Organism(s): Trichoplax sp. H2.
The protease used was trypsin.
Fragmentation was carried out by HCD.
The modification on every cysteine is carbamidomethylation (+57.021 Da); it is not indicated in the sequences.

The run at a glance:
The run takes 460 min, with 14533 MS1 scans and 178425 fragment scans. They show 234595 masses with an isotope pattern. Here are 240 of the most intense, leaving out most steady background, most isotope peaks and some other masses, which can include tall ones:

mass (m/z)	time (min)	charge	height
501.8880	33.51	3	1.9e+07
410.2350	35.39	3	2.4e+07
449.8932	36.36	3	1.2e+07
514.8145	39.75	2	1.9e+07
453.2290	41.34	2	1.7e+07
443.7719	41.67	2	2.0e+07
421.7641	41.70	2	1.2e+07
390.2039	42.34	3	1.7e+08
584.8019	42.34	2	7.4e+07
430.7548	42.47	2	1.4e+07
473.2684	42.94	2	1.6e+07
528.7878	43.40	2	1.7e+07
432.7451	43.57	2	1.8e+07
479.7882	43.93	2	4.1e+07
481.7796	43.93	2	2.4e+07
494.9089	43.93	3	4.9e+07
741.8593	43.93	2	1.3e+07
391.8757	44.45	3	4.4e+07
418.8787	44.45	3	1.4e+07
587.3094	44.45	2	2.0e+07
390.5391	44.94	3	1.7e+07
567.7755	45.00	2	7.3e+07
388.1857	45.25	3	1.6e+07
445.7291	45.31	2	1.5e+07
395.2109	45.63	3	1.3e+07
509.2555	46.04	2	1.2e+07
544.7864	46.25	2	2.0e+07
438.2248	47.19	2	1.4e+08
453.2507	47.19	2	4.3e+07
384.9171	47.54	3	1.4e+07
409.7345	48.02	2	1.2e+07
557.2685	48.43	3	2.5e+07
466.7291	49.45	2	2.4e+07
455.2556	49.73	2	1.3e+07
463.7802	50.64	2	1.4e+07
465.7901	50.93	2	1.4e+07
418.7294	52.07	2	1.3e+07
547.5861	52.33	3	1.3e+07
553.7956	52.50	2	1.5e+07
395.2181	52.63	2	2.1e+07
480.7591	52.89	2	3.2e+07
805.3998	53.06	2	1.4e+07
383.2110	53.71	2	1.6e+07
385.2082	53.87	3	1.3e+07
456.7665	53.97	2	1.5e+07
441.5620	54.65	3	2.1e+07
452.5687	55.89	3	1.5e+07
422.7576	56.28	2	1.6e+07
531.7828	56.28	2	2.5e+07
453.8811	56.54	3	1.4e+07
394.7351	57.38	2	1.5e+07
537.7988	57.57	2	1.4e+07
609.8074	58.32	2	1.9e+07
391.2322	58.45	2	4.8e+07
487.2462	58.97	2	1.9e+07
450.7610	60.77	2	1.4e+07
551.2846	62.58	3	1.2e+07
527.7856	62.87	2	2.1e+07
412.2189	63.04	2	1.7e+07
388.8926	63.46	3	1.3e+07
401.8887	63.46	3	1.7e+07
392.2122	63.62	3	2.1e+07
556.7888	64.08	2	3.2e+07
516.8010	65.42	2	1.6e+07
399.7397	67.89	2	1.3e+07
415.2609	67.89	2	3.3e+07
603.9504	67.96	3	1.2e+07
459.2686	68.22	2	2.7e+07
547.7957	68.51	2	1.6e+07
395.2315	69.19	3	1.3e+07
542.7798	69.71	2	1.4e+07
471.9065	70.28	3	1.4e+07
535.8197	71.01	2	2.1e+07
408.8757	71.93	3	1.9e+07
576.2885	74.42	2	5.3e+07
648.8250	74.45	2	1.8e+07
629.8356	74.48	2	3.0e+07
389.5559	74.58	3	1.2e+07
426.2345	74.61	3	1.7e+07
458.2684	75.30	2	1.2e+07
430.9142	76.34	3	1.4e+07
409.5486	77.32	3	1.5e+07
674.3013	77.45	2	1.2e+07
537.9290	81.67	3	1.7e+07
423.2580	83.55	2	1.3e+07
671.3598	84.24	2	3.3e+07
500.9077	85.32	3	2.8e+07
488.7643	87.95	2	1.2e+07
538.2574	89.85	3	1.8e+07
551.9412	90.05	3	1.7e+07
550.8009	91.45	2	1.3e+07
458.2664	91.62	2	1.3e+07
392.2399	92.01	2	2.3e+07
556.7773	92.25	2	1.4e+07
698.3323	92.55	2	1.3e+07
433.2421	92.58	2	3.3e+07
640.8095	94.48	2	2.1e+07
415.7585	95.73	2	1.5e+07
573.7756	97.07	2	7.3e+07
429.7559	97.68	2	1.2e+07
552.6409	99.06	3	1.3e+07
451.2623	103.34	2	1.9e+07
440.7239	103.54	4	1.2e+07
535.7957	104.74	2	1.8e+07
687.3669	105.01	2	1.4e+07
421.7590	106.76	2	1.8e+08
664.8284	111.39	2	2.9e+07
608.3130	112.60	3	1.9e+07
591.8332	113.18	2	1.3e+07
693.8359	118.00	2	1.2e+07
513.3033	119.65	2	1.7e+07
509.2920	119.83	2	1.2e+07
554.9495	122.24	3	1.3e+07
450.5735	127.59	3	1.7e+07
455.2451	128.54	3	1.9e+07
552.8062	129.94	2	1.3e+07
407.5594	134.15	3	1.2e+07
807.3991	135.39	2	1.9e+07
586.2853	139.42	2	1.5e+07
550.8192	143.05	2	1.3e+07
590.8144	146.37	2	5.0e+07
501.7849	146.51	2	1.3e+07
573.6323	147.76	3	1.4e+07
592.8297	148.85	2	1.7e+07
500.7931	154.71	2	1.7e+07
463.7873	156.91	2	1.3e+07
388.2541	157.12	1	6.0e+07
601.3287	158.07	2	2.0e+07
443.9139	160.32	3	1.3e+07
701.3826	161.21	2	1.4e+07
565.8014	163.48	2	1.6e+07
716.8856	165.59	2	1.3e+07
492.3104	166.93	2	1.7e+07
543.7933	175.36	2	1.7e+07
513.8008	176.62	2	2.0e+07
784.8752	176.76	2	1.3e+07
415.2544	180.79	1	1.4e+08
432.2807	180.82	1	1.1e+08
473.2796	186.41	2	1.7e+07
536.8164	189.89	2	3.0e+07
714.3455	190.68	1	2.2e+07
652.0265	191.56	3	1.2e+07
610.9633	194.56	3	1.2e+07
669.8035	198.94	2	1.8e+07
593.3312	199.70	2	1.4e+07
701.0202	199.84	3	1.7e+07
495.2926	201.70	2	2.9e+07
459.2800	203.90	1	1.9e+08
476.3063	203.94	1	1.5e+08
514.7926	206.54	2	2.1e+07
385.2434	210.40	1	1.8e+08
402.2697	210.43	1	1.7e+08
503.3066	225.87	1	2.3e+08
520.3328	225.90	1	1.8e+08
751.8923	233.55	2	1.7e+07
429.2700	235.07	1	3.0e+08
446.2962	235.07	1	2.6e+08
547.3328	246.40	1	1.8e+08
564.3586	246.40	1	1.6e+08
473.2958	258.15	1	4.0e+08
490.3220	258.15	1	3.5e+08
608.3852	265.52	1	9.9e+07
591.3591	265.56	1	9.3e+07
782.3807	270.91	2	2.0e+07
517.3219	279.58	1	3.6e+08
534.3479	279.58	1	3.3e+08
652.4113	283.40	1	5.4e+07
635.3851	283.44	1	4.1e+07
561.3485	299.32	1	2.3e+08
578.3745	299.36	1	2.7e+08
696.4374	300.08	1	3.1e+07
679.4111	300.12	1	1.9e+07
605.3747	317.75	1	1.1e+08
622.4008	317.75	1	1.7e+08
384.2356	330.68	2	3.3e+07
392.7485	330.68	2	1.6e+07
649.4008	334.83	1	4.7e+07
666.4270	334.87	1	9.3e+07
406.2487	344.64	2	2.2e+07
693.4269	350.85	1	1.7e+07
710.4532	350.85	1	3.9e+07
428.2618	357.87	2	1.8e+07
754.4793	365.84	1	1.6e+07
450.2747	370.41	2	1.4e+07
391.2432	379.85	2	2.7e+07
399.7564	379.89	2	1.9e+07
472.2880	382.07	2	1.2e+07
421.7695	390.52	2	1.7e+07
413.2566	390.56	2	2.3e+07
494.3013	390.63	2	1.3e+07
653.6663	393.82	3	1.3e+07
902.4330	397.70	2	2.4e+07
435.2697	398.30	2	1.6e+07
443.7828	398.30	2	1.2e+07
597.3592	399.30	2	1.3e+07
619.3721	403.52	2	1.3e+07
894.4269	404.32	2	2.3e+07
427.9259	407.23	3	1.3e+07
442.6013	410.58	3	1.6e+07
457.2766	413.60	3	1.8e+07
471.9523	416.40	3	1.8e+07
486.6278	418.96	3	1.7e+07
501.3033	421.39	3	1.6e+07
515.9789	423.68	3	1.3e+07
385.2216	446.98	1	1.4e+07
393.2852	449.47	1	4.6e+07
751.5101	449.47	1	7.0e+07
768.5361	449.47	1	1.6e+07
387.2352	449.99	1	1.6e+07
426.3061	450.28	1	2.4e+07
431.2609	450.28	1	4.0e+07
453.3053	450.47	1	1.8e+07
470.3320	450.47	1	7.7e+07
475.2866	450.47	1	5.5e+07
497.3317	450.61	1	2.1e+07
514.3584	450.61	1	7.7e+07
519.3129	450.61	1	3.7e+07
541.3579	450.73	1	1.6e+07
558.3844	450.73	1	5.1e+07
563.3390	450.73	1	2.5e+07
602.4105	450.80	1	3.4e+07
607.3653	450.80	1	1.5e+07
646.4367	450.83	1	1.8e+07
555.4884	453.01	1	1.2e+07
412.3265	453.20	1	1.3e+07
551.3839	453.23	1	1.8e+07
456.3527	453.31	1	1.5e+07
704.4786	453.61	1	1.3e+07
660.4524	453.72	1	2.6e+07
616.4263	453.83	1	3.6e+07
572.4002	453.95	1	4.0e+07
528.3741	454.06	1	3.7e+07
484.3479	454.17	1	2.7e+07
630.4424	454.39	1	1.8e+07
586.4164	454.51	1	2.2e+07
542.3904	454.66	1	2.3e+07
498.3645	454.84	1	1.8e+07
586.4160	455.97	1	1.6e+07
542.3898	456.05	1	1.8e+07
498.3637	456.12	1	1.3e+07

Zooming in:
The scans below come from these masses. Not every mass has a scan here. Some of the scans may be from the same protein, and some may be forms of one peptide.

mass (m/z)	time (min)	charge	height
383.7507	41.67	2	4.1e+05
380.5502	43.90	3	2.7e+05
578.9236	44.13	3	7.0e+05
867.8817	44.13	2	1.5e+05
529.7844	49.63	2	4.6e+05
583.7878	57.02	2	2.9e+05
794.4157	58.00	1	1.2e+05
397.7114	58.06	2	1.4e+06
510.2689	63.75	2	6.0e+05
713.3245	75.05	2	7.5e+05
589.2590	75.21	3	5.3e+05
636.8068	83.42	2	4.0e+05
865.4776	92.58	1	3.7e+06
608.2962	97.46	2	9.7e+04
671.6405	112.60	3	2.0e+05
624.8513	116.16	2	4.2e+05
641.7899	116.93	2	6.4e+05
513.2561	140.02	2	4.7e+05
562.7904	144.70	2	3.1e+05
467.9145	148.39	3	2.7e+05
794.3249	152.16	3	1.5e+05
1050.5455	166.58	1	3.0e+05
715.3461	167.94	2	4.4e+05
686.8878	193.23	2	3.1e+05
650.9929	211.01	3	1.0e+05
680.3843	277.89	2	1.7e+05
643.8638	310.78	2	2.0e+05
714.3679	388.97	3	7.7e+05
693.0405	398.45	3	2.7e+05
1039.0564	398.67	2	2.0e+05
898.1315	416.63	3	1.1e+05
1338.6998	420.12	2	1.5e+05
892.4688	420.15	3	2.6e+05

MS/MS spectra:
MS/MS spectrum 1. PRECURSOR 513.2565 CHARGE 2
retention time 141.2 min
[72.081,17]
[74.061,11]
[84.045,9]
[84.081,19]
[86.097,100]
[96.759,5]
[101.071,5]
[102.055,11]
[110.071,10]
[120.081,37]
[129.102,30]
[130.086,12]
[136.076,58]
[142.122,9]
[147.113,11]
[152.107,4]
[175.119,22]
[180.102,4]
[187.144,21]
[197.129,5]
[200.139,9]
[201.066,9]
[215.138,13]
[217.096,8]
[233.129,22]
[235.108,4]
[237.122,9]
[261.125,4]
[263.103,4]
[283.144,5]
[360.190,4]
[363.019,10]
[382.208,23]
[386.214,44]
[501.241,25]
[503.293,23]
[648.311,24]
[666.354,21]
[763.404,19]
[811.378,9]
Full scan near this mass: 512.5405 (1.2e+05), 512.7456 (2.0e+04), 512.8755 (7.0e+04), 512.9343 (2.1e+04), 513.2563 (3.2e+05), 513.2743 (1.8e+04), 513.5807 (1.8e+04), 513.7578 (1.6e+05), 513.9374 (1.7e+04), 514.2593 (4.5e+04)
Interpreted peaks: 175.12 is y1 +R, 503.29 is y5, 666.35 is y6 +Y, 763.40 is y7 +P, 382.21 is y7++, 263.10 is b2 +FD, 235.11 is a2, 233.13 is internal PY-CO, 261.13 is internal PY, 86.10 is imm. L/I, 120.08 is imm. F, 136.08 is imm. Y
Best match: FDPYSAGIR (near certain, 98%)
From: Glutathione S-transferase omega (TRIADDRAFT_16556, B3SDJ9, Trichoplax adhaerens)

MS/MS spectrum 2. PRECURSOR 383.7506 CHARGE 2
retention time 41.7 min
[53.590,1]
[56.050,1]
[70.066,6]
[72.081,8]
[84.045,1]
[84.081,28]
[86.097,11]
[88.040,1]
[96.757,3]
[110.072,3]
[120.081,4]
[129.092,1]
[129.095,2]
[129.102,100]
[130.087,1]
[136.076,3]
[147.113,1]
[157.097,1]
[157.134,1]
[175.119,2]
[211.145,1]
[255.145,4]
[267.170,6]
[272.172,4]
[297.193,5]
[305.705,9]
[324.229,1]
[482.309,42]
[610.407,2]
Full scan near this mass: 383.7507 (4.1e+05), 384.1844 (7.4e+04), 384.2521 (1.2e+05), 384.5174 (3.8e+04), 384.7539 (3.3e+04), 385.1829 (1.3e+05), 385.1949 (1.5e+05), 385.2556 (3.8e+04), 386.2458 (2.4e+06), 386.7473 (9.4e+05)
Interpreted peaks: 175.12 is y1 +R, 272.17 is y2 +P, 482.31 is y4 +PI, 610.41 is y5 +K, 305.71 is y5++, 157.10 is b2 +GV, 255.15 is y2-NH3, 297.19 is y5-NH3++, 129.10 is a2, 211.15 is internal PI, 70.07 is imm. P, 72.08 is imm. V, 84.08 is imm. K-NH3, 86.10 is imm. L/I
Best match: GVKPIPR (very likely, 90%)
From: Sortilin-related receptor (TRIADDRAFT_62104, B3SCU9, Trichoplax adhaerens)

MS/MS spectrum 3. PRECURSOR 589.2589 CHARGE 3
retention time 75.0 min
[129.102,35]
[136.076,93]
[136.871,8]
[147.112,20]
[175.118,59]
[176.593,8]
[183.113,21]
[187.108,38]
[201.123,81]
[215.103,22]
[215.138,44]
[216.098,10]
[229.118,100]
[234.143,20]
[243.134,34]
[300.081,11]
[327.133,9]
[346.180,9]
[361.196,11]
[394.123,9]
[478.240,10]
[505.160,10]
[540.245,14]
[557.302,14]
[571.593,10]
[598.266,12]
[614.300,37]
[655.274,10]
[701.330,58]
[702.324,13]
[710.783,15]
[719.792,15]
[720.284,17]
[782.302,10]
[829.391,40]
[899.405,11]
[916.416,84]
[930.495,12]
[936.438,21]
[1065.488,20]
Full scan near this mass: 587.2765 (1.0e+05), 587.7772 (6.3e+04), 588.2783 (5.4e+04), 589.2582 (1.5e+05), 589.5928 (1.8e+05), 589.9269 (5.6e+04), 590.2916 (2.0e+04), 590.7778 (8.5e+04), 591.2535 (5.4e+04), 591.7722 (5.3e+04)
Interpreted peaks: 175.12 is y1 +R, 614.30 is y5, 701.33 is y6 +S, 829.39 is y7 +Q, 916.42 is y8 +S, 540.25 is y9++ +Y, 655.27 is y11++ +DD, 719.79 is y12++ +E, 229.12 is b2 +ID, 899.41 is y8-NH3, 710.78 is y12-H2O++, 201.12 is a2, 187.11 is internal DV-CO, 215.10 is internal DV, 216.10 is internal SQ, 394.12 is internal DDY, 136.08 is imm. Y
Best match: IDVEDDYSQSSNTHR (near certain, 99%)
From: RNA-binding protein 15B (TRIADDRAFT_56787, B3RWL0, Trichoplax adhaerens)

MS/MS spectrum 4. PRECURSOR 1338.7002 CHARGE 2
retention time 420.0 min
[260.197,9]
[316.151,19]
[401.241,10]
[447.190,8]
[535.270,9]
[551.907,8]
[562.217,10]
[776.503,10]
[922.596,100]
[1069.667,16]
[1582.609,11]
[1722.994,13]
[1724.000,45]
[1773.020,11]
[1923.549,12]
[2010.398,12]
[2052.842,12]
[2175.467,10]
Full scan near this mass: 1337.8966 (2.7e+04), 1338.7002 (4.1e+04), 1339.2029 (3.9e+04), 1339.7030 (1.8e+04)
Interpreted peaks: 260.20 is y2 +LK, 922.60 is y8, 1069.67 is y9 +F, 1722.99 is y15, 316.15 is b3 +LSD, 447.19 is internal SDLM, 1724.00 is y15 M+1
Best match: LSDLMDYDPSQDIIFPPELLLLK picked at isotope +1 (toss-up, 60%)
From: xanthine dehydrogenase (TRIADDRAFT_26606, B3S0Q9, Trichoplax adhaerens), if the peptide is right

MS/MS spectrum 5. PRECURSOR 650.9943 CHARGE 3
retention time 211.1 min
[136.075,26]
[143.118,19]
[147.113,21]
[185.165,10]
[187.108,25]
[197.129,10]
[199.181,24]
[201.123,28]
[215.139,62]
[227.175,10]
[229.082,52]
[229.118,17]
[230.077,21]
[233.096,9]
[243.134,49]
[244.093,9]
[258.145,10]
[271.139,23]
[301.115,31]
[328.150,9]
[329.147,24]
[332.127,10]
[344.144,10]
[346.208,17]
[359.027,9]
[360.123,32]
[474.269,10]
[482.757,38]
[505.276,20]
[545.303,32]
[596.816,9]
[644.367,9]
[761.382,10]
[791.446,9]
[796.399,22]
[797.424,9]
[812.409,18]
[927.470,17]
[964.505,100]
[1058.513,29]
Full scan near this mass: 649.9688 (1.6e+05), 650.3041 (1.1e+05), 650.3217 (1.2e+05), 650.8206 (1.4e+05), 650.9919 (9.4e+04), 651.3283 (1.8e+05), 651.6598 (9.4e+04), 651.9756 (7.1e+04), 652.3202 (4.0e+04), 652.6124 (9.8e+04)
Interpreted peaks: 147.11 is y1 +K, 346.21 is y3 +AQ, 474.27 is y4 +Q, 545.30 is y5 +A, 644.37 is y6 +V, 791.45 is y7 +F, 812.41 is y14++, 229.08 is b2 +(ac)-AD, 328.15 is b3 +V, 258.15 is y2-NH3, 271.14 is internal AQA, 329.15 is internal DVN
Best match: (ac)-ADVNEQKGFEFVAQAQK (very likely, 90%)
From: Alpha-soluble NSF attachment protein (TRIADDRAFT_32131, B3SAL0, Trichoplax adhaerens)

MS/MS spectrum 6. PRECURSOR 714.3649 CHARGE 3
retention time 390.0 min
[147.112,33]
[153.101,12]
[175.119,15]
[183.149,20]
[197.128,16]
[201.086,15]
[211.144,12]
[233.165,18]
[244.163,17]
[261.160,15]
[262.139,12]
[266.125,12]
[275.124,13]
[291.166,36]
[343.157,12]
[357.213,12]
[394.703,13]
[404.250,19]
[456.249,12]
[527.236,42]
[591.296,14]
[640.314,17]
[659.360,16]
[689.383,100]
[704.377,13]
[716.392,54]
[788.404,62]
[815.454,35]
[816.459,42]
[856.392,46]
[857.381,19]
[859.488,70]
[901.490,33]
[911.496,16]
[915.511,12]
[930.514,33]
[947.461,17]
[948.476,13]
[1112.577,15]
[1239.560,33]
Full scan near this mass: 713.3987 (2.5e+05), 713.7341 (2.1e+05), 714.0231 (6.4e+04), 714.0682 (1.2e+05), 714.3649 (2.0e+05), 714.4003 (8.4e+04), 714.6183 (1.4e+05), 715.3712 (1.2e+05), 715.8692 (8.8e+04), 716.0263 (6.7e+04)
Interpreted peaks: 147.11 is y1 +K, 262.14 is y2 +D, 591.30 is y5 +TEV, 704.38 is y6 +L, 947.46 is y8 +NE, 1239.56 is y10 +YE, 275.12 is b2 +HH, 659.36 is b6, 788.40 is b7 +E, 394.70 is b7++, 901.49 is b8 +I
Best match: HHISIAEIYENELTEVDK picked at isotope +1 (very likely, 90%)
From: Alpha-soluble NSF attachment protein (TRIADDRAFT_32131, B3SAL0, Trichoplax adhaerens)

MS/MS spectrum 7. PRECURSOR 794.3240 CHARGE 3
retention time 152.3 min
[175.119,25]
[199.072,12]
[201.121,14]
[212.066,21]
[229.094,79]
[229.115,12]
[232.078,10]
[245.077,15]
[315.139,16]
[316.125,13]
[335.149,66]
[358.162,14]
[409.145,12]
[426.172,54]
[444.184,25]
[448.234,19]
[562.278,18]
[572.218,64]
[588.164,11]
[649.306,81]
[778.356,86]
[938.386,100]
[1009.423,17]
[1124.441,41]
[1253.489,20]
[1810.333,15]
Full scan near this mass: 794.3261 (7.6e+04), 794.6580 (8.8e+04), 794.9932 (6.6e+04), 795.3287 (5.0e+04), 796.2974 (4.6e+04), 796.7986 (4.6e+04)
Interpreted peaks: 175.12 is y1 +R, 335.15 is y2 +C, 448.23 is y3 +L, 562.28 is y4 +N, 649.31 is y5 +S, 778.36 is y6 +E, 938.39 is y7 +C, 1009.42 is y8 +A, 1124.44 is y9 +D, 1253.49 is y10 +E, 229.09 is b2 +NN, 316.13 is b3 +S, 444.18 is b4 +Q, 212.07 is b2-NH3, 426.17 is b4-H2O, 245.08 is internal ED, 358.16 is internal EDI, 572.22 is internal PTEED
Best match: NNSQPTEEDIEDACESNLCR (near certain, 99%)
From: xanthine dehydrogenase (TRIADDRAFT_26606, B3S0Q9, Trichoplax adhaerens)

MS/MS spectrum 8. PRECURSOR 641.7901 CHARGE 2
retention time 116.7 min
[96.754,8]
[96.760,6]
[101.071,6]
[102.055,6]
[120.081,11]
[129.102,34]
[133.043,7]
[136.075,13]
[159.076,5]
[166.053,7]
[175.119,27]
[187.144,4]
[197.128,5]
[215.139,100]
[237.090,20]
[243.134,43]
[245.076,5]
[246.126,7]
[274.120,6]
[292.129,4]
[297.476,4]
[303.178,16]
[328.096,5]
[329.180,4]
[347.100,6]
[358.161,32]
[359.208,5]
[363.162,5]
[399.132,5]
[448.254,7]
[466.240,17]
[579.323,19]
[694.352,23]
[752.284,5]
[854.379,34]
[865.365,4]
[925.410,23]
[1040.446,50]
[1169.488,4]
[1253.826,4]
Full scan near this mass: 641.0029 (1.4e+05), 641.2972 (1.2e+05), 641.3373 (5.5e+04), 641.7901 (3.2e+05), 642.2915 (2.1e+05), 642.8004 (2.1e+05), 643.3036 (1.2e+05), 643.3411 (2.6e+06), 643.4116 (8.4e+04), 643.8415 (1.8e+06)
Interpreted peaks: 175.12 is y1 +R, 303.18 is y2 +Q, 466.24 is y3 +Y, 579.32 is y4 +L, 694.35 is y5 +D, 854.38 is y6 +C, 1040.45 is y8 +DA, 1169.49 is y9 +E, 243.13 is b2 +LE, 358.16 is b3 +D, 215.14 is a2, 245.08 is internal ED, 292.13 is internal YQ, 347.10 is internal DAC, 101.07 is imm. Q, 102.06 is imm. E, 133.04 is imm. C(cam), 136.08 is imm. Y
Best match: LEDACDLYQR (near certain, 99%)
From: Alpha-soluble NSF attachment protein (TRIADDRAFT_32131, B3SAL0, Trichoplax adhaerens)

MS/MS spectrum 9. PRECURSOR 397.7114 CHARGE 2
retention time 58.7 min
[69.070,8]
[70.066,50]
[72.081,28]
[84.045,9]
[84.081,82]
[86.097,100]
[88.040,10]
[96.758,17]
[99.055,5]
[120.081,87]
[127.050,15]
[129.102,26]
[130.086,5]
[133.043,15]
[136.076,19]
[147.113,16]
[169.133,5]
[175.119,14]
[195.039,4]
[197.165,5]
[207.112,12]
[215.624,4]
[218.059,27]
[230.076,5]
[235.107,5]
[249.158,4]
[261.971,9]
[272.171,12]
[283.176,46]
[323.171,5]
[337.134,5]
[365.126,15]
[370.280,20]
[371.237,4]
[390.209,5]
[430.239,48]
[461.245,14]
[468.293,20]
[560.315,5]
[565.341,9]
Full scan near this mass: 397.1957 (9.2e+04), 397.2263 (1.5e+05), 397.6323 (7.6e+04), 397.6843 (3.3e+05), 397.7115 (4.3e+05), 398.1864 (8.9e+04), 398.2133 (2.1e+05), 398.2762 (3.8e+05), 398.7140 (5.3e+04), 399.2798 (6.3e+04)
Interpreted peaks: 175.12 is y1 +R, 272.17 is y2 +P, 371.24 is y3 +V, 468.29 is y4 +P, 565.34 is y5 +P, 283.18 is y5++, 230.08 is b2 +DN, 88.04 is a1, 70.07 is imm. P, 72.08 is imm. V
Best match: DNPPVPR (very likely, 95%)
From: RNA-binding protein 15B (TRIADDRAFT_56787, B3RWL0, Trichoplax adhaerens)

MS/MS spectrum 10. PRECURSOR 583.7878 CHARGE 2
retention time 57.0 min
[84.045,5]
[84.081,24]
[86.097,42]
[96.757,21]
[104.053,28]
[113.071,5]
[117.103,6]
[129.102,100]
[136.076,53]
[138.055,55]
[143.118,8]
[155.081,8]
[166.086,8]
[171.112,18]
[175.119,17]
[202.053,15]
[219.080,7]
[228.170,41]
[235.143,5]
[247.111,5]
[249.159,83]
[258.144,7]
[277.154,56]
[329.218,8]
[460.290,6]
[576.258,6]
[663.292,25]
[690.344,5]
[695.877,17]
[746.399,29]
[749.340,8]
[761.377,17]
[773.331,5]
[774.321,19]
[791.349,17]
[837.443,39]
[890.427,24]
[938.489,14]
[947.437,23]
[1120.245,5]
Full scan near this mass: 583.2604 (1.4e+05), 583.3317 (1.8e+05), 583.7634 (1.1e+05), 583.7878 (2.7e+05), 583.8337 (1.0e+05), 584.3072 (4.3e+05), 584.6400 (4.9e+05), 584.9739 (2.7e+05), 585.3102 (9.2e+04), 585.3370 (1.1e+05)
Interpreted peaks: 576.26 is y5, 663.29 is y6 +S, 791.35 is y7 +Q, 277.15 is b2 +LY, 129.10 is y1-H2O, 258.14 is y2-H2O, 774.32 is y7-NH3, 249.16 is a2, 84.05 is imm. E-H2O, 84.08 is imm. K-NH3, 86.10 is imm. L/I, 136.08 is imm. Y
Best match: LYVQSADNEK (very likely, 90%)
From: xanthine dehydrogenase (TRIADDRAFT_26606, B3S0Q9, Trichoplax adhaerens)

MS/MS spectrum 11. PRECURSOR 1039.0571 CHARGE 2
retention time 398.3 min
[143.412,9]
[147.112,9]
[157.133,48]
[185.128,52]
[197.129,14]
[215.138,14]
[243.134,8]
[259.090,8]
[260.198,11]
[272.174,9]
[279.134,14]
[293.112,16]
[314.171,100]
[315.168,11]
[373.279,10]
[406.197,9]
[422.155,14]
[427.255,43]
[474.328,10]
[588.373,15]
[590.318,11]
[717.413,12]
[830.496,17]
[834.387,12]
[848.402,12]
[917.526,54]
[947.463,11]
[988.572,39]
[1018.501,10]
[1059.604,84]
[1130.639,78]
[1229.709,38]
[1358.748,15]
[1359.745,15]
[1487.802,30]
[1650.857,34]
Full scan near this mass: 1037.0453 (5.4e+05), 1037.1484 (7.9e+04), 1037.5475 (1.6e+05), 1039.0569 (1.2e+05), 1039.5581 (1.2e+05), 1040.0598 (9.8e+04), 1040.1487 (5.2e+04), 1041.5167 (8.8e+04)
Interpreted peaks: 147.11 is y1 +K, 260.20 is y2 +L, 373.28 is y3 +L, 474.33 is y4 +T, 588.37 is y5 +N, 717.41 is y6 +E, 830.50 is y7 +L, 917.53 is y8 +S, 988.57 is y9 +A, 1059.60 is y10 +A, 1130.64 is y11 +A, 1229.71 is y12 +V, 1358.75 is y13 +E, 1487.80 is y14 +E, 1650.86 is y15 +Y, 185.13 is b2 +AI, 314.17 is b3 +E, 427.26 is b4 +I, 590.32 is b5 +Y, 848.40 is b7 +EE, 947.46 is b8 +V, 1018.50 is b9 +A, 157.13 is a2, 197.13 is internal TL-H2O, 215.14 is internal TL, 243.13 is internal IE, 259.09 is internal EE, 293.11 is internal YE, 406.20 is internal EIY, 422.16 is internal YEE, 1359.75 is y13 M+1
Best match: AIEIYEEVAAASLENTLLK (near certain, 99%)
From: Alpha-soluble NSF attachment protein (TRIADDRAFT_32131, B3SAL0, Trichoplax adhaerens)

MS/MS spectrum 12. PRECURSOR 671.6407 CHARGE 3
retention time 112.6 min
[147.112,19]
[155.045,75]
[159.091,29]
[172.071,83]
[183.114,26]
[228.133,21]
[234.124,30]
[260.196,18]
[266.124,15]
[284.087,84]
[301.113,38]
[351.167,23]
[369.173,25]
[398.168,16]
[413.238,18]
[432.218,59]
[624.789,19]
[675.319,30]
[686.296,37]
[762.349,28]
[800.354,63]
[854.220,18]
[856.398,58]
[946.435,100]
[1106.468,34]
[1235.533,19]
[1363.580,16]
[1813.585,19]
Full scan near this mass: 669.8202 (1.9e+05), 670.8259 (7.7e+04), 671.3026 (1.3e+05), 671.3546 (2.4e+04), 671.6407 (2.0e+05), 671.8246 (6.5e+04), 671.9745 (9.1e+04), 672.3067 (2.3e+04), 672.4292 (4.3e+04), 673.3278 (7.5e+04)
Interpreted peaks: 147.11 is y1 +K, 432.22 is y4 +GNN, 675.32 is y6 +GW, 762.35 is y7 +S, 946.44 is y9 +PS, 1106.47 is y10 +C, 686.30 is y12++ +HQ, 856.40 is y15++ +LNL, 172.07 is b2 +GN, 301.11 is b3 +E, 155.05 is b2-NH3, 284.09 is b3-NH3, 228.13 is internal LN, 266.12 is internal HQ, 159.09 is imm. W
Best match: GNELNLHQCPSSGWGNNK picked at isotope +1 (near certain, 99%)
From: Sortilin-related receptor (TRIADDRAFT_62104, B3SCU9, Trichoplax adhaerens)

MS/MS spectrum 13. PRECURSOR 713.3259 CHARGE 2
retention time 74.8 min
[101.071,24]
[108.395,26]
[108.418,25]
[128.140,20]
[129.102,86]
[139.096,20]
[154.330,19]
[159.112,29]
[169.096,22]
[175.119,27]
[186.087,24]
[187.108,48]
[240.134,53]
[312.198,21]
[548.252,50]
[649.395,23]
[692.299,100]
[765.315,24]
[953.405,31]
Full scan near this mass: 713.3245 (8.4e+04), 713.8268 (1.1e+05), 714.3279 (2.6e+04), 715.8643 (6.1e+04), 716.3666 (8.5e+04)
Interpreted peaks: 548.25 is y5, 692.30 is y7 +GS, 953.41 is y9 +NF, 187.11 is b2 +VS, 129.10 is y1-H2O, 169.10 is b2-H2O, 240.13 is b3-H2O, 159.11 is a2, 186.09 is internal AN
Best match: VSANTNFGSGPCSK (very likely, 90%)
From: Sortilin-related receptor (TRIADDRAFT_62104, B3SCU9, Trichoplax adhaerens)

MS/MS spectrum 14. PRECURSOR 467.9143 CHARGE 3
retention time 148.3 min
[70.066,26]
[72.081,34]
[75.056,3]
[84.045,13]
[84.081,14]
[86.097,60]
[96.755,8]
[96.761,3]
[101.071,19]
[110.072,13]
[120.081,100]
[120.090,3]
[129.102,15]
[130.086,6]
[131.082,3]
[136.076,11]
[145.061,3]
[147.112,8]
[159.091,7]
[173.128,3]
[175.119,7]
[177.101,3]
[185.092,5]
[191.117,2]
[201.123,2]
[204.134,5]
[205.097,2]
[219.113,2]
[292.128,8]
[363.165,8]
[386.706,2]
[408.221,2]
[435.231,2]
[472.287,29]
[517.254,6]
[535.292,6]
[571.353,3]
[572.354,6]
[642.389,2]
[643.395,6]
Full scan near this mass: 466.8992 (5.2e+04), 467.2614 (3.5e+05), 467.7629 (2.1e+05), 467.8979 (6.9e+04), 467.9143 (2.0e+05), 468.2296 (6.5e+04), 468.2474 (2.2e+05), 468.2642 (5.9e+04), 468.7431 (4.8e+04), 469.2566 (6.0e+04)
Interpreted peaks: 147.11 is y1 +K, 204.13 is y2 +G, 408.22 is y4 +GF, 386.71 is y7++ +HVQ, 535.29 is y10++ +PSI, 205.10 is b2 +FG, 129.10 is y1-H2O, 130.09 is y1-NH3, 177.10 is a2, 173.13 is internal SI-CO, 185.09 is internal PS, 201.12 is internal SI, 435.23 is internal PSIH, 70.07 is imm. P, 72.08 is imm. V, 84.05 is imm. Q-NH3, 84.08 is imm. K-NH3, 86.10 is imm. L/I, 101.07 is imm. Q, 110.07 is imm. H, 120.08 is imm. F
Best match: FGQPSIHVQGFGK (near certain, 98%)
From: RNA-binding protein 15B (TRIADDRAFT_56787, B3RWL0, Trichoplax adhaerens)
Apparently also in the isolation window: SGFAVPISR, 2+, precursor 467.26. Ions: 145.06 is b2, 175.12 is y1, 292.13 is b3, 363.17 is b4, 472.29 is y4, 571.35 is y5, 642.39 is y6

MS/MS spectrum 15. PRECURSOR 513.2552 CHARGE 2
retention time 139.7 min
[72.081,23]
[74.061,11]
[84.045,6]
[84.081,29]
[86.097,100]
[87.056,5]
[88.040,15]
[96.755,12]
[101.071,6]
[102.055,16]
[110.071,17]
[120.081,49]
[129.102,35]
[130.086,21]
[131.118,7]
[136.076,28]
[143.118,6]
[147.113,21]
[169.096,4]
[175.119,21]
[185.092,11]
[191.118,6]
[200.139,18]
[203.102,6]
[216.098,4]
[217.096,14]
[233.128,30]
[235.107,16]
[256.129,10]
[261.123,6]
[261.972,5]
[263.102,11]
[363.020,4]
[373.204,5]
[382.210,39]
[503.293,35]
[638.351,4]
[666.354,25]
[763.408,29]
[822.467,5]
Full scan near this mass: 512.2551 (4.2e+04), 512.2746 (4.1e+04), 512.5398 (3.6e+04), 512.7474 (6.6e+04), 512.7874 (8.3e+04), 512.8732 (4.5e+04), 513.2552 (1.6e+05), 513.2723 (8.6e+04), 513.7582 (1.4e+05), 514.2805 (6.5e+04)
The same precursor as scan 1, but 2 min earlier. Shared peaks include that scan's b2, y1, y5, y6, y7 and y7++.
Interpreted peaks: 175.12 is y1 +R, 503.29 is y5, 666.35 is y6 +Y, 763.41 is y7 +P, 382.21 is y7++, 263.10 is b2 +FD, 373.20 is y7-H2O++, 235.11 is a2, 216.10 is internal SAG, 233.13 is internal PY-CO, 261.12 is internal PY, 86.10 is imm. L/I, 88.04 is imm. D, 120.08 is imm. F, 136.08 is imm. Y
Best match: FDPYSAGIR (near certain, 98%)
From: Glutathione S-transferase omega (TRIADDRAFT_16556, B3SDJ9, Trichoplax adhaerens)

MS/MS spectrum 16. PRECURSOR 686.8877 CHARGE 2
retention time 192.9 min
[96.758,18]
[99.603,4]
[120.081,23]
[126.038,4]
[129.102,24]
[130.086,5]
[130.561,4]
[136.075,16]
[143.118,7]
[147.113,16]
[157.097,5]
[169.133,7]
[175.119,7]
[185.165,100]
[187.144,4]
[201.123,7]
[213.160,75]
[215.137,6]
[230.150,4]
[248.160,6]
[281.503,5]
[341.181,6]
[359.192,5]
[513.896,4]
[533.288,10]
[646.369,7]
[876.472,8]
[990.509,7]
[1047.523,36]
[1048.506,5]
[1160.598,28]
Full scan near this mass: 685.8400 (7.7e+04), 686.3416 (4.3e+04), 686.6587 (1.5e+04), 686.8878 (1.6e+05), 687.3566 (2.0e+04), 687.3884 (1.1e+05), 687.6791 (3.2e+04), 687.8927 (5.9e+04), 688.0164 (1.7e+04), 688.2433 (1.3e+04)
Interpreted peaks: 147.11 is y1 +K, 248.16 is y2 +T, 533.29 is y5 +GVE, 646.37 is y6 +I, 876.47 is y8 +TE, 990.51 is y9 +N, 1047.52 is y10 +G, 1160.60 is y11 +I, 213.16 is b2 +LV, 129.10 is y1-H2O, 130.09 is y1-NH3, 230.15 is y2-H2O, 359.19 is y3-H2O, 185.17 is a2, 157.10 is internal GV
Best match: LVIGNTEIGVETK (near certain, 99%)
From: xanthine dehydrogenase (TRIADDRAFT_26606, B3S0Q9, Trichoplax adhaerens)

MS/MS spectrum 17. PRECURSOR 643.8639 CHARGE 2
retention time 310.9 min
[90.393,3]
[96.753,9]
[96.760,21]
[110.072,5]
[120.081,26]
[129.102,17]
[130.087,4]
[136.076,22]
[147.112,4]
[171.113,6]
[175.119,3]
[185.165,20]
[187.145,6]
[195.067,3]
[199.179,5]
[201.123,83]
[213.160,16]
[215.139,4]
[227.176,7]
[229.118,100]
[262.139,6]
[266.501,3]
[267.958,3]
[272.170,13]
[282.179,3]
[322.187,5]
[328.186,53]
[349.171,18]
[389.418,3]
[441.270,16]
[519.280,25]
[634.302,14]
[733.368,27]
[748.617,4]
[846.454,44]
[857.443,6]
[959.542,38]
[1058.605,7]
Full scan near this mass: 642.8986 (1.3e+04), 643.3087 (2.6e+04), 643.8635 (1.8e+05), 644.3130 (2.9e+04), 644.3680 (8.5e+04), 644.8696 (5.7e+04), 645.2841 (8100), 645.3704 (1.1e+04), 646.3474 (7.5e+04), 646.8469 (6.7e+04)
Interpreted peaks: none
Best match: unknown

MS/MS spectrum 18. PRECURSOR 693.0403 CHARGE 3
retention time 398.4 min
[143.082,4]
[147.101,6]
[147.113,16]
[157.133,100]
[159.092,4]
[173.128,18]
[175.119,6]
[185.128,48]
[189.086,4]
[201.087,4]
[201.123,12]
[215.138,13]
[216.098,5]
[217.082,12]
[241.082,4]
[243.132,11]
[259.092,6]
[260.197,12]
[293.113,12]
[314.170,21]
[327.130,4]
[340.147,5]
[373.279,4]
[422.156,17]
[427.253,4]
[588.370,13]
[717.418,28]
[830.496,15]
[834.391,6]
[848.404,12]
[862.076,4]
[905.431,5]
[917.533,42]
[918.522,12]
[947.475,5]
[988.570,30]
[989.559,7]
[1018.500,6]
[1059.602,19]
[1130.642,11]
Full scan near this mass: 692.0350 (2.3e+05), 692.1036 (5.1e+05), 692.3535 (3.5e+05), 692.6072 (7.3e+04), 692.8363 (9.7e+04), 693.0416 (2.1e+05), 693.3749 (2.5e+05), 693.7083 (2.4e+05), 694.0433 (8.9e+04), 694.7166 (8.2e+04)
The same neutral mass as scan 11, at another charge and at about the same time. The peaks in common include that scan's y3, y5, y6, y7, y8, y9, y10 and y11.
Interpreted peaks: 147.11 is y1 +K, 260.20 is y2 +L, 373.28 is y3 +L, 588.37 is y5 +NT, 717.42 is y6 +E, 830.50 is y7 +L, 917.53 is y8 +S, 988.57 is y9 +A, 1059.60 is y10 +A, 1130.64 is y11 +A, 185.13 is b2 +AI, 314.17 is b3 +E, 427.25 is b4 +I, 848.40 is b7 +YEE, 947.48 is b8 +V, 1018.50 is b9 +A, 157.13 is a2, 143.08 is internal AA, 173.13 is internal SL-CO, 201.12 is internal SL, 215.14 is internal TL, 216.10 is internal NT, 241.08 is internal EE-H2O, 243.13 is internal IE, 259.09 is internal EE, 293.11 is internal YE, 422.16 is internal YEE
Best match: AIEIYEEVAAASLENTLLK (near certain, 99%)
From: Alpha-soluble NSF attachment protein (TRIADDRAFT_32131, B3SAL0, Trichoplax adhaerens)

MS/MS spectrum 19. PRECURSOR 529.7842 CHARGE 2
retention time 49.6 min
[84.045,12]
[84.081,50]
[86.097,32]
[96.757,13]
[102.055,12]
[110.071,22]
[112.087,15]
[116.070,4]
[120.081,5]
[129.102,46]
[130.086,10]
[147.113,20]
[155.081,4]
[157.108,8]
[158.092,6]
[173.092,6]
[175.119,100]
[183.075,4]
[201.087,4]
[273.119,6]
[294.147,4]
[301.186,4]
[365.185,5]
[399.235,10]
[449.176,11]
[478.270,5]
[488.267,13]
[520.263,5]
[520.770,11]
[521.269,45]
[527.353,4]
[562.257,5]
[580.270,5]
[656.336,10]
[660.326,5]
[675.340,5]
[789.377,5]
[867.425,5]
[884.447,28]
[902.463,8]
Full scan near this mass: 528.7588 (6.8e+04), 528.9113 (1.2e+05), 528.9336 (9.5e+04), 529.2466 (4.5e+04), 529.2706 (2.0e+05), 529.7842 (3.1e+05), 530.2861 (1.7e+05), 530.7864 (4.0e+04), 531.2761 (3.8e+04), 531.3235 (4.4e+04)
Interpreted peaks: 175.12 is y1 +R, 660.33 is y5, 789.38 is y6 +E, 902.46 is y7 +L, 399.24 is b3 +RLE, 656.34 is b5 +EQ, 884.45 is b7 +LD, 157.11 is y1-H2O, 158.09 is y1-NH3, 273.12 is y2-NH3, 867.43 is b7-NH3, 521.27 is parent-NH3++, 84.05 is imm. E-H2O, 86.10 is imm. L/I, 102.06 is imm. E, 112.09 is imm. R-NH3
Best match: RLEEQLDR (near certain, 99%)
From: Beta-catenin-interacting ICAT domain-containing protein (TRIADDRAFT_27286, B3RZU2, Trichoplax adhaerens)

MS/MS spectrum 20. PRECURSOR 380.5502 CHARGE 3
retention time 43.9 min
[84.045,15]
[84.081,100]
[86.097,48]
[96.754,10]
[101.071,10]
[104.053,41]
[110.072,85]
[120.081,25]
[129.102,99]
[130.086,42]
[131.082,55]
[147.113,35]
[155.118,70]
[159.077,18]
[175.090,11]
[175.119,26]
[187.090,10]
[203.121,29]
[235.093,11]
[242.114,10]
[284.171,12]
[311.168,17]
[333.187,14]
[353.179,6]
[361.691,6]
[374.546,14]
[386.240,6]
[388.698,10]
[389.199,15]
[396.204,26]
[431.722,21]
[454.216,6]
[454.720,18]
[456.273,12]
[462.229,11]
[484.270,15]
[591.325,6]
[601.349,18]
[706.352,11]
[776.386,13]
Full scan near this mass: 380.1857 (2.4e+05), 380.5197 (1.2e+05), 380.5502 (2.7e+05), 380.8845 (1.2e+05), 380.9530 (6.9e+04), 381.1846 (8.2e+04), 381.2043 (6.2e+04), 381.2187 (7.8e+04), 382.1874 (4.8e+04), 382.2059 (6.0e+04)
Interpreted peaks: 147.11 is y1 +K, 484.27 is b4, 311.17 is b5++ +H, 361.69 is b6++ +T, 129.10 is y1-H2O, 130.09 is y1-NH3, 353.18 is b6-NH3++, 396.20 is b7-H2O++, 431.72 is b8-H2O++, 456.27 is a4, 374.55 is parent-H2O+++, 84.08 is imm. K-NH3, 86.10 is imm. L/I, 104.05 is imm. M, 110.07 is imm. H
Best match: RPMVHTSALK (very likely, 90%)
From: xanthine dehydrogenase (TRIADDRAFT_26606, B3S0Q9, Trichoplax adhaerens)

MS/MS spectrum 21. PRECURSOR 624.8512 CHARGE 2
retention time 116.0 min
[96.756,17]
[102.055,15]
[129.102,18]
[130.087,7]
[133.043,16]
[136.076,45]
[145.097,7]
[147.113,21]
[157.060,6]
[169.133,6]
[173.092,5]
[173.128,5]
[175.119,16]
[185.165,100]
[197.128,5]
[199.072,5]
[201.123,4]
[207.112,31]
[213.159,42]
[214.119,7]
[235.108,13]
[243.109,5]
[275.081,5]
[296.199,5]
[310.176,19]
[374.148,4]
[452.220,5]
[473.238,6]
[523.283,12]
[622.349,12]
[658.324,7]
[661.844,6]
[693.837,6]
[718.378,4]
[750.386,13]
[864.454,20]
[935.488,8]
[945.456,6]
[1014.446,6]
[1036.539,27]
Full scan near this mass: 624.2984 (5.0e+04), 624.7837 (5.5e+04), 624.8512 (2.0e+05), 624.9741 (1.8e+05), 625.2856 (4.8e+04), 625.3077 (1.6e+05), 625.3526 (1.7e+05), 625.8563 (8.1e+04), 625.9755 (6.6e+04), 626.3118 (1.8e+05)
Interpreted peaks: 147.11 is y1 +K, 310.18 is y2 +Y, 523.28 is y4 +NV, 622.35 is y5 +V, 864.45 is y7 +NQ, 935.49 is y8 +A, 1036.54 is y9 +T, 213.16 is b2 +LV, 129.10 is y1-H2O, 130.09 is y1-NH3, 296.20 is b3-H2O, 185.17 is a2, 145.10 is internal TA-CO, 173.09 is internal TA, 173.13 is internal VT-CO, 201.12 is internal VT, 214.12 is internal VN, 243.11 is internal NQ, 136.08 is imm. Y
Best match: LVTANQVNVYK (near certain, 99%)
From: Sortilin-related receptor (TRIADDRAFT_62104, B3SCU9, Trichoplax adhaerens)

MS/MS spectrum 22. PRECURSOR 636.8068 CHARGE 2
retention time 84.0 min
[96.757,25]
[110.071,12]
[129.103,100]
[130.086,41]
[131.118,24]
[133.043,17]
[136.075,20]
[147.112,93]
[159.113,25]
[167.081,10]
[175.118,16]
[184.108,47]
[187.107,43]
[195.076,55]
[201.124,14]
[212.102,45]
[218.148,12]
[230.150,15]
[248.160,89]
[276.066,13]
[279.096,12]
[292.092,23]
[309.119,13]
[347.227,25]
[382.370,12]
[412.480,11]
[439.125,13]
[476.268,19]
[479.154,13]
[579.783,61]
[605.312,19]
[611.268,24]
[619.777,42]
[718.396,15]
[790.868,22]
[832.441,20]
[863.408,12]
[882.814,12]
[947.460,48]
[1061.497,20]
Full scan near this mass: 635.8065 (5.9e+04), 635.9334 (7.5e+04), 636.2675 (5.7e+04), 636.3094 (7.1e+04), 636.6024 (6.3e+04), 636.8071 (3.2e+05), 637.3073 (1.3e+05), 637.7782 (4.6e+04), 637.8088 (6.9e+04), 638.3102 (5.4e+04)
Interpreted peaks: 147.11 is y1 +K, 248.16 is y2 +T, 347.23 is y3 +V, 476.27 is y4 +E, 605.31 is y5 +E, 718.40 is y6 +L, 832.44 is y7 +N, 947.46 is y8 +D, 1061.50 is y9 +N, 579.78 is y10++ +P, 212.10 is b2 +NP, 129.10 is y1-H2O, 130.09 is y1-NH3, 230.15 is y2-H2O, 195.08 is b2-NH3, 309.12 is b3-NH3, 184.11 is a2, 201.12 is internal VT
Best match: NPNDNLEEVTK (near certain, 99%)
From: Glutathione S-transferase omega (TRIADDRAFT_16556, B3SDJ9, Trichoplax adhaerens)

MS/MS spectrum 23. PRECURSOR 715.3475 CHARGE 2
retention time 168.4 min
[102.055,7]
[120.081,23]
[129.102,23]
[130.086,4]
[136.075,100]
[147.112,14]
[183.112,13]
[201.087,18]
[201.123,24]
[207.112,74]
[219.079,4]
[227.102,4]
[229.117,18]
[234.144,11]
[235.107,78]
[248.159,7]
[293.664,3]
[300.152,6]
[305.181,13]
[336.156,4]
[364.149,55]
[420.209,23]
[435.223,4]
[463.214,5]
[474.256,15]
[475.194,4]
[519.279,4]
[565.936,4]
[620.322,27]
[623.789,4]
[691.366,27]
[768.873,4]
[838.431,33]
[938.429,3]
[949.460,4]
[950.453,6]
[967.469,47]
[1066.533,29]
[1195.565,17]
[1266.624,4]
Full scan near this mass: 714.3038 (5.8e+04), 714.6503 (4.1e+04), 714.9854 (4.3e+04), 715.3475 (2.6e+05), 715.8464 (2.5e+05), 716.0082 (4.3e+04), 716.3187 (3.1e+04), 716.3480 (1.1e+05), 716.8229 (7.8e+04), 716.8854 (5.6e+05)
Interpreted peaks: 147.11 is y1 +K, 234.14 is y2 +S, 305.18 is y3 +A, 420.21 is y4 +D, 519.28 is y5 +V, 620.32 is y6 +T, 691.37 is y7 +A, 838.43 is y8 +F, 967.47 is y9 +E, 1066.53 is y10 +V, 1195.57 is y11 +E, 1266.62 is y12 +A, 235.11 is b2 +YA, 364.15 is b3 +E, 463.21 is b4 +V, 129.10 is y1-H2O, 130.09 is y1-NH3, 949.46 is y9-H2O, 950.45 is y9-NH3, 207.11 is a2, 336.16 is a3, 435.22 is a4, 183.11 is internal TV-H2O, 201.09 is internal AE, 201.12 is internal TV, 229.12 is internal EV, 300.15 is internal AEV, 102.06 is imm. E, 120.08 is imm. F, 136.08 is imm. Y
Best match: YAEVEFATVDASK (near certain, 99%)
From: RNA-binding protein 15B (TRIADDRAFT_56787, B3RWL0, Trichoplax adhaerens)

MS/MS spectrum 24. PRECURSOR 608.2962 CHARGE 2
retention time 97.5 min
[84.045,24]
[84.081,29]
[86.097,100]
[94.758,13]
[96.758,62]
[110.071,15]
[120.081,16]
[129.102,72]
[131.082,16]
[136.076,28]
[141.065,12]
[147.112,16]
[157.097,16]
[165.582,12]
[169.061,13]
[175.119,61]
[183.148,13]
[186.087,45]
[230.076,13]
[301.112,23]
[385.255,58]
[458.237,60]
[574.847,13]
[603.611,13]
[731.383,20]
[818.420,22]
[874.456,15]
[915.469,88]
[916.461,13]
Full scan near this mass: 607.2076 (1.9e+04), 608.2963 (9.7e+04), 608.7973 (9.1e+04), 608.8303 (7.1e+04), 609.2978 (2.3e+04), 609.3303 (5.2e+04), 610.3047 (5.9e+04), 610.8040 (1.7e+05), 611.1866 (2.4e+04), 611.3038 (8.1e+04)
Interpreted peaks: 175.12 is y1 +R, 385.26 is y3 +PI, 731.38 is y6 +SCV, 818.42 is y7 +S, 915.47 is y8 +P, 458.24 is y8++, 186.09 is b2 +AN, 301.11 is b3 +D, 169.06 is b2-NH3, 230.08 is internal ND, 86.10 is imm. L/I
Best match: ANDPSSCVPIR (very likely, 90%)
From: Sortilin-related receptor (TRIADDRAFT_62104, B3SCU9, Trichoplax adhaerens)

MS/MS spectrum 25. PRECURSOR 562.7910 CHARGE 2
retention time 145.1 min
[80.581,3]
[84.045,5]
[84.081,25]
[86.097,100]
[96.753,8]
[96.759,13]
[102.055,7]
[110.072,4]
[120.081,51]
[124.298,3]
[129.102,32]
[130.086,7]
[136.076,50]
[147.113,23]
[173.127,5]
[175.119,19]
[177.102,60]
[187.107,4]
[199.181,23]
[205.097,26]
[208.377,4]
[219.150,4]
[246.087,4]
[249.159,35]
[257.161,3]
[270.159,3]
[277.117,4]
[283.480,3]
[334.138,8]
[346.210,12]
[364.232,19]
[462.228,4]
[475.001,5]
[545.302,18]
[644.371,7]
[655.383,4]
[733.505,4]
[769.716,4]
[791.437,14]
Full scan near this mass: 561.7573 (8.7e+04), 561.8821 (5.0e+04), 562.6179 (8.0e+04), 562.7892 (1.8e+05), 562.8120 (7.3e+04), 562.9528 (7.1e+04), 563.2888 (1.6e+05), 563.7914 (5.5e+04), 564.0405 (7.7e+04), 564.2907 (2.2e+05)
Compared with scan 5, the neutral mass is about 826.39 Da lighter. The peaks in common include that scan's y1, y3, y5, y6 and y7.
Interpreted peaks: 147.11 is y1 +K, 346.21 is y3 +AQ, 545.30 is y5 +AQ, 644.37 is y6 +V, 791.44 is y7 +F, 205.10 is b2 +GF, 334.14 is b3 +E, 129.10 is y1-H2O, 130.09 is y1-NH3, 257.16 is y2-H2O, 177.10 is a2, 84.05 is imm. E-H2O, 84.08 is imm. K-NH3, 102.06 is imm. E, 120.08 is imm. F
Best match: GFEFVAQAQK (near certain, 99%)
From: Alpha-soluble NSF attachment protein (TRIADDRAFT_32131, B3SAL0, Trichoplax adhaerens)

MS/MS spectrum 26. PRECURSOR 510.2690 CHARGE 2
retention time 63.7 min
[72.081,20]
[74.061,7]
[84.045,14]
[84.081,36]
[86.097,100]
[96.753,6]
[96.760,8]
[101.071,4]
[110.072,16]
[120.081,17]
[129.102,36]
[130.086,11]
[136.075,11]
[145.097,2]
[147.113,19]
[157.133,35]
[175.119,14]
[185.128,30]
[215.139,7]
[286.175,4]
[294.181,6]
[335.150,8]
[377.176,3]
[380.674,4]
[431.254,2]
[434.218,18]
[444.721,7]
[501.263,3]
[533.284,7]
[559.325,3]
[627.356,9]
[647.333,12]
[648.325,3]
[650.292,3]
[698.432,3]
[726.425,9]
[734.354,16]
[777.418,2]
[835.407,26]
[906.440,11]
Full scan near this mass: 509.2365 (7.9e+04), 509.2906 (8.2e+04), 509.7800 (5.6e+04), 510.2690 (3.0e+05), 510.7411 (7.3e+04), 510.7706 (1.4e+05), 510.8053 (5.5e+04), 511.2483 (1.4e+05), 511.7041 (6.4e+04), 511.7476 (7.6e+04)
Interpreted peaks: 175.12 is y1 +R, 335.15 is y2 +C, 434.22 is y3 +V, 533.28 is y4 +V, 647.33 is y5 +N, 734.35 is y6 +S, 835.41 is y7 +T, 906.44 is y8 +A, 185.13 is b2 +IA, 286.18 is b3 +T, 444.72 is y8-H2O++, 157.13 is a2, 501.26 is parent-H2O++, 72.08 is imm. V, 74.06 is imm. T, 86.10 is imm. L/I
Best match: IATSNVVCR (near certain, 99%)
From: Sortilin-related receptor (TRIADDRAFT_62104, B3SCU9, Trichoplax adhaerens)

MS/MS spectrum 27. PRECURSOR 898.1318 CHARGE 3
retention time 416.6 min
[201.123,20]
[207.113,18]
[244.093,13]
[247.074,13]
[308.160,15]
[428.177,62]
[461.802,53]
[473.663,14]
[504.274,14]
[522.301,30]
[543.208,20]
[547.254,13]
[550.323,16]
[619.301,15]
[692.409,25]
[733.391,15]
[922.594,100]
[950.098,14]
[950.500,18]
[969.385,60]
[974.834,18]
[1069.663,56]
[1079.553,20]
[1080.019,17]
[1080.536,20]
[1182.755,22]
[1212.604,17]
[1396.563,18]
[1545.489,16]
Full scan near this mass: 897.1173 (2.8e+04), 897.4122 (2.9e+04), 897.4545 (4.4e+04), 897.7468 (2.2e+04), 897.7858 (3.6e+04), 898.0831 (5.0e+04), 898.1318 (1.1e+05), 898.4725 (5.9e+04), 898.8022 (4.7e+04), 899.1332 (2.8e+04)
Interpreted peaks: 922.59 is y8, 461.80 is y8++, 1069.66 is y9 +F, 1182.76 is y10 +I, 201.12 is b2 +LS, 969.39 is b8, 1396.56 is b12, 244.09 is internal QD, 428.18 is internal DPSQ, 550.32 is internal PPELL
Best match: LSDLM(ox)DYDPSQDIIFPPELLLLK picked at isotope +1 (very likely, 90%)
From: xanthine dehydrogenase (TRIADDRAFT_26606, B3S0Q9, Trichoplax adhaerens)

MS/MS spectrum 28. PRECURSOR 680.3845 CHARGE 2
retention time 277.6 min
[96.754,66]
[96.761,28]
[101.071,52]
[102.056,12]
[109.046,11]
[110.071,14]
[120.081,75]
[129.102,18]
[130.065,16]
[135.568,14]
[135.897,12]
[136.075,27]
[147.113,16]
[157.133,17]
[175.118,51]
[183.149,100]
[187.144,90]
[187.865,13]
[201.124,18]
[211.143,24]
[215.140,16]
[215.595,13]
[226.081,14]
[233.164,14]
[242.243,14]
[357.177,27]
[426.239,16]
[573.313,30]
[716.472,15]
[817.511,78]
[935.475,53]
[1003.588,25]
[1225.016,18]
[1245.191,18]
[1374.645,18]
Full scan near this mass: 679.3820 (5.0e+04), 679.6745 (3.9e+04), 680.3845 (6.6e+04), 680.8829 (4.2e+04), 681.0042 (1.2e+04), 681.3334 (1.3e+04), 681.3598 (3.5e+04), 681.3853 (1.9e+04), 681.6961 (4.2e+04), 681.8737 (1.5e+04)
Interpreted peaks: 175.12 is y1 +R, 817.51 is y7, 1003.59 is y8 +W, 357.18 is b3 +LDQ, 201.12 is a2, 101.07 is imm. Q
Best match: LDQWTTTLLLR (very likely, 90%)
From: Alpha-soluble NSF attachment protein (TRIADDRAFT_32131, B3SAL0, Trichoplax adhaerens)

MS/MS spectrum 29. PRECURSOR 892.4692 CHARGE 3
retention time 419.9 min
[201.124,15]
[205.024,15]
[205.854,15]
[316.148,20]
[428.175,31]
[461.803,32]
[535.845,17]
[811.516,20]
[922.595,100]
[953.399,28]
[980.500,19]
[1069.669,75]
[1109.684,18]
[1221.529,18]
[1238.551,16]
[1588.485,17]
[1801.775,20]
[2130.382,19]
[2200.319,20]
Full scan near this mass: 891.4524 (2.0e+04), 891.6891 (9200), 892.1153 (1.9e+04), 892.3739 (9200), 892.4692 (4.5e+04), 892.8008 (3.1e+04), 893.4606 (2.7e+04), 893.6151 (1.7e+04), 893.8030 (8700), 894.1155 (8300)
Interpreted peaks: 922.60 is y8, 461.80 is y8++, 1069.67 is y9 +F, 201.12 is b2 +LS, 316.15 is b3 +D, 953.40 is b8, 428.18 is internal DPSQ
Best match: LSDLMDYDPSQDIIFPPELLLLK (toss-up, 60%)
From: xanthine dehydrogenase (TRIADDRAFT_26606, B3S0Q9, Trichoplax adhaerens), if the peptide is right

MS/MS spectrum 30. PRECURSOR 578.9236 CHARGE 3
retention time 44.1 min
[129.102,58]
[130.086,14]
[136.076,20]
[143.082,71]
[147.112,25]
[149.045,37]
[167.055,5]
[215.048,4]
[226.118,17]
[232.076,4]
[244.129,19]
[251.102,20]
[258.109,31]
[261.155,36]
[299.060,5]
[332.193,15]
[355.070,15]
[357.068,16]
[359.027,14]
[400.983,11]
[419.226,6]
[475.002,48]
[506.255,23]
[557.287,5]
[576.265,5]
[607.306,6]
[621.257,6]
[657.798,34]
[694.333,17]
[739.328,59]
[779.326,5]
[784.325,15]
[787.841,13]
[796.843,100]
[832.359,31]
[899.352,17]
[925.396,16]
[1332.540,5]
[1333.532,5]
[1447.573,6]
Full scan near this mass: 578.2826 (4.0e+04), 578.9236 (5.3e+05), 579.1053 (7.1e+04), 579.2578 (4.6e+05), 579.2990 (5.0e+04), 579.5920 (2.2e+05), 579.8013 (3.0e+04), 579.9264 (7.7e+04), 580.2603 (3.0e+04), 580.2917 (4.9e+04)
Interpreted peaks: 147.11 is y1 +K, 261.16 is y2 +N, 332.19 is y3 +A, 419.23 is y4 +S, 506.26 is y5 +S, 607.31 is y6 +T, 694.33 is y7 +S, 576.27 is y11++, 657.80 is y12++ +Y, 739.33 is y13++ +Y, 796.84 is y14++ +D, 832.36 is y15++ +A, 143.08 is b2 +AA, 258.11 is b3 +D, 129.10 is y1-H2O, 130.09 is y1-NH3, 244.13 is y2-NH3, 787.84 is y14-H2O++, 136.08 is imm. Y
Best match: AADYYRGEDSTSSANK (near certain, 99%)
From: Alpha-soluble NSF attachment protein (TRIADDRAFT_32131, B3SAL0, Trichoplax adhaerens)

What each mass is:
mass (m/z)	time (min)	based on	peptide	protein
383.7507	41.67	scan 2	GVKPIPR	Sortilin-related receptor (B3SCU9)
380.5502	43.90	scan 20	RPMVHTSALK	xanthine dehydrogenase (B3S0Q9)
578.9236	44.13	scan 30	AADYYRGEDSTSSANK	Alpha-soluble NSF attachment protein (B3SAL0)
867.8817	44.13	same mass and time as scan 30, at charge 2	AADYYRGEDSTSSANK	Alpha-soluble NSF attachment protein (B3SAL0)
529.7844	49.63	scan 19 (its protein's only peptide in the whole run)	RLEEQLDR	Beta-catenin-interacting ICAT domain-containing protein (B3RZU2) (rests on one peptide)
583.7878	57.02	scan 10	LYVQSADNEK	xanthine dehydrogenase (B3S0Q9)
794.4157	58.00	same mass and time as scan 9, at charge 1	DNPPVPR	RNA-binding protein 15B (B3RWL0)
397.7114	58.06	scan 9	DNPPVPR	RNA-binding protein 15B (B3RWL0)
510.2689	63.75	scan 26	IATSNVVCR	Sortilin-related receptor (B3SCU9)
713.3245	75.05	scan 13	VSANTNFGSGPCSK	Sortilin-related receptor (B3SCU9)
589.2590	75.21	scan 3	IDVEDDYSQSSNTHR	RNA-binding protein 15B (B3RWL0)
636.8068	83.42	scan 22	NPNDNLEEVTK	Glutathione S-transferase omega (B3SDJ9)
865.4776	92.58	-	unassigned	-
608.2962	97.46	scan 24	ANDPSSCVPIR	Sortilin-related receptor (B3SCU9)
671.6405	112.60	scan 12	GNELNLHQCPSSGWGNNK picked at isotope +1	Sortilin-related receptor (B3SCU9)
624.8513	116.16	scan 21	LVTANQVNVYK	Sortilin-related receptor (B3SCU9)
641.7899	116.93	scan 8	LEDACDLYQR	Alpha-soluble NSF attachment protein (B3SAL0)
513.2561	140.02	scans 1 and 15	FDPYSAGIR	Glutathione S-transferase omega (B3SDJ9)
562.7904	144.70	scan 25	GFEFVAQAQK	Alpha-soluble NSF attachment protein (B3SAL0)
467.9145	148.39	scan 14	FGQPSIHVQGFGK	RNA-binding protein 15B (B3RWL0)
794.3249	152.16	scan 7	NNSQPTEEDIEDACESNLCR	xanthine dehydrogenase (B3S0Q9)
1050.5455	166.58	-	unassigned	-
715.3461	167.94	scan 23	YAEVEFATVDASK	RNA-binding protein 15B (B3RWL0)
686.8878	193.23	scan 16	LVIGNTEIGVETK	xanthine dehydrogenase (B3S0Q9)
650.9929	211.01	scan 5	(ac)-ADVNEQKGFEFVAQAQK	Alpha-soluble NSF attachment protein (B3SAL0)
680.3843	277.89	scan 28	LDQWTTTLLLR	Alpha-soluble NSF attachment protein (B3SAL0)
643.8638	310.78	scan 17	unassigned	-
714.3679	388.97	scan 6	HHISIAEIYENELTEVDK picked at isotope +1	Alpha-soluble NSF attachment protein (B3SAL0)
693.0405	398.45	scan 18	AIEIYEEVAAASLENTLLK	Alpha-soluble NSF attachment protein (B3SAL0)
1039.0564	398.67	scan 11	AIEIYEEVAAASLENTLLK	Alpha-soluble NSF attachment protein (B3SAL0)
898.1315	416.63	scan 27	LSDLM(ox)DYDPSQDIIFPPELLLLK picked at isotope +1	xanthine dehydrogenase (B3S0Q9)
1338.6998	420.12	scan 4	LSDLMDYDPSQDIIFPPELLLLK picked at isotope +1 (uncertain)	xanthine dehydrogenase (B3S0Q9), if the peptide is right
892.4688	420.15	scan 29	LSDLMDYDPSQDIIFPPELLLLK (uncertain)	xanthine dehydrogenase (B3S0Q9), if the peptide is right

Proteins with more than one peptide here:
- Scans 1, 15 and 22: 2 peptides of Glutathione S-transferase omega (TRIADDRAFT_16556, B3SDJ9, Trichoplax adhaerens). These scans cover residues 8-16 and 110-120 of its 191 residues.
- Scans 2, 12, 13, 21, 24 and 26: 6 peptides of Sortilin-related receptor (TRIADDRAFT_62104, B3SCU9, Trichoplax adhaerens). These scans cover residues 933-941, 1015-1025, 1087-1104, 1976-1986, 2033-2039 and 2103-2116 of its 2216 residues.
- Scans 3, 9, 14 and 23: 4 peptides of RNA-binding protein 15B (TRIADDRAFT_56787, B3RWL0, Trichoplax adhaerens). These scans cover residues 119-131, 204-218, 375-387 and 476-482 of its 785 residues.
- Scans 5, 6, 8, 11, 18, 25, 28 and 30: 7 peptides of Alpha-soluble NSF attachment protein (TRIADDRAFT_32131, B3SAL0, Trichoplax adhaerens). These scans cover residues 2-18, 39-48, 124-141, 149-164, 182-200 and 273-283 of its 295 residues.
- Scans 7, 10, 16, 20 and 27: 5 peptides of xanthine dehydrogenase (TRIADDRAFT_26606, B3S0Q9, Trichoplax adhaerens). These scans cover residues 112-131, 157-179, 216-228, 331-340 and 539-548 of its 1308 residues. Scans 4 and 29 may belong here too.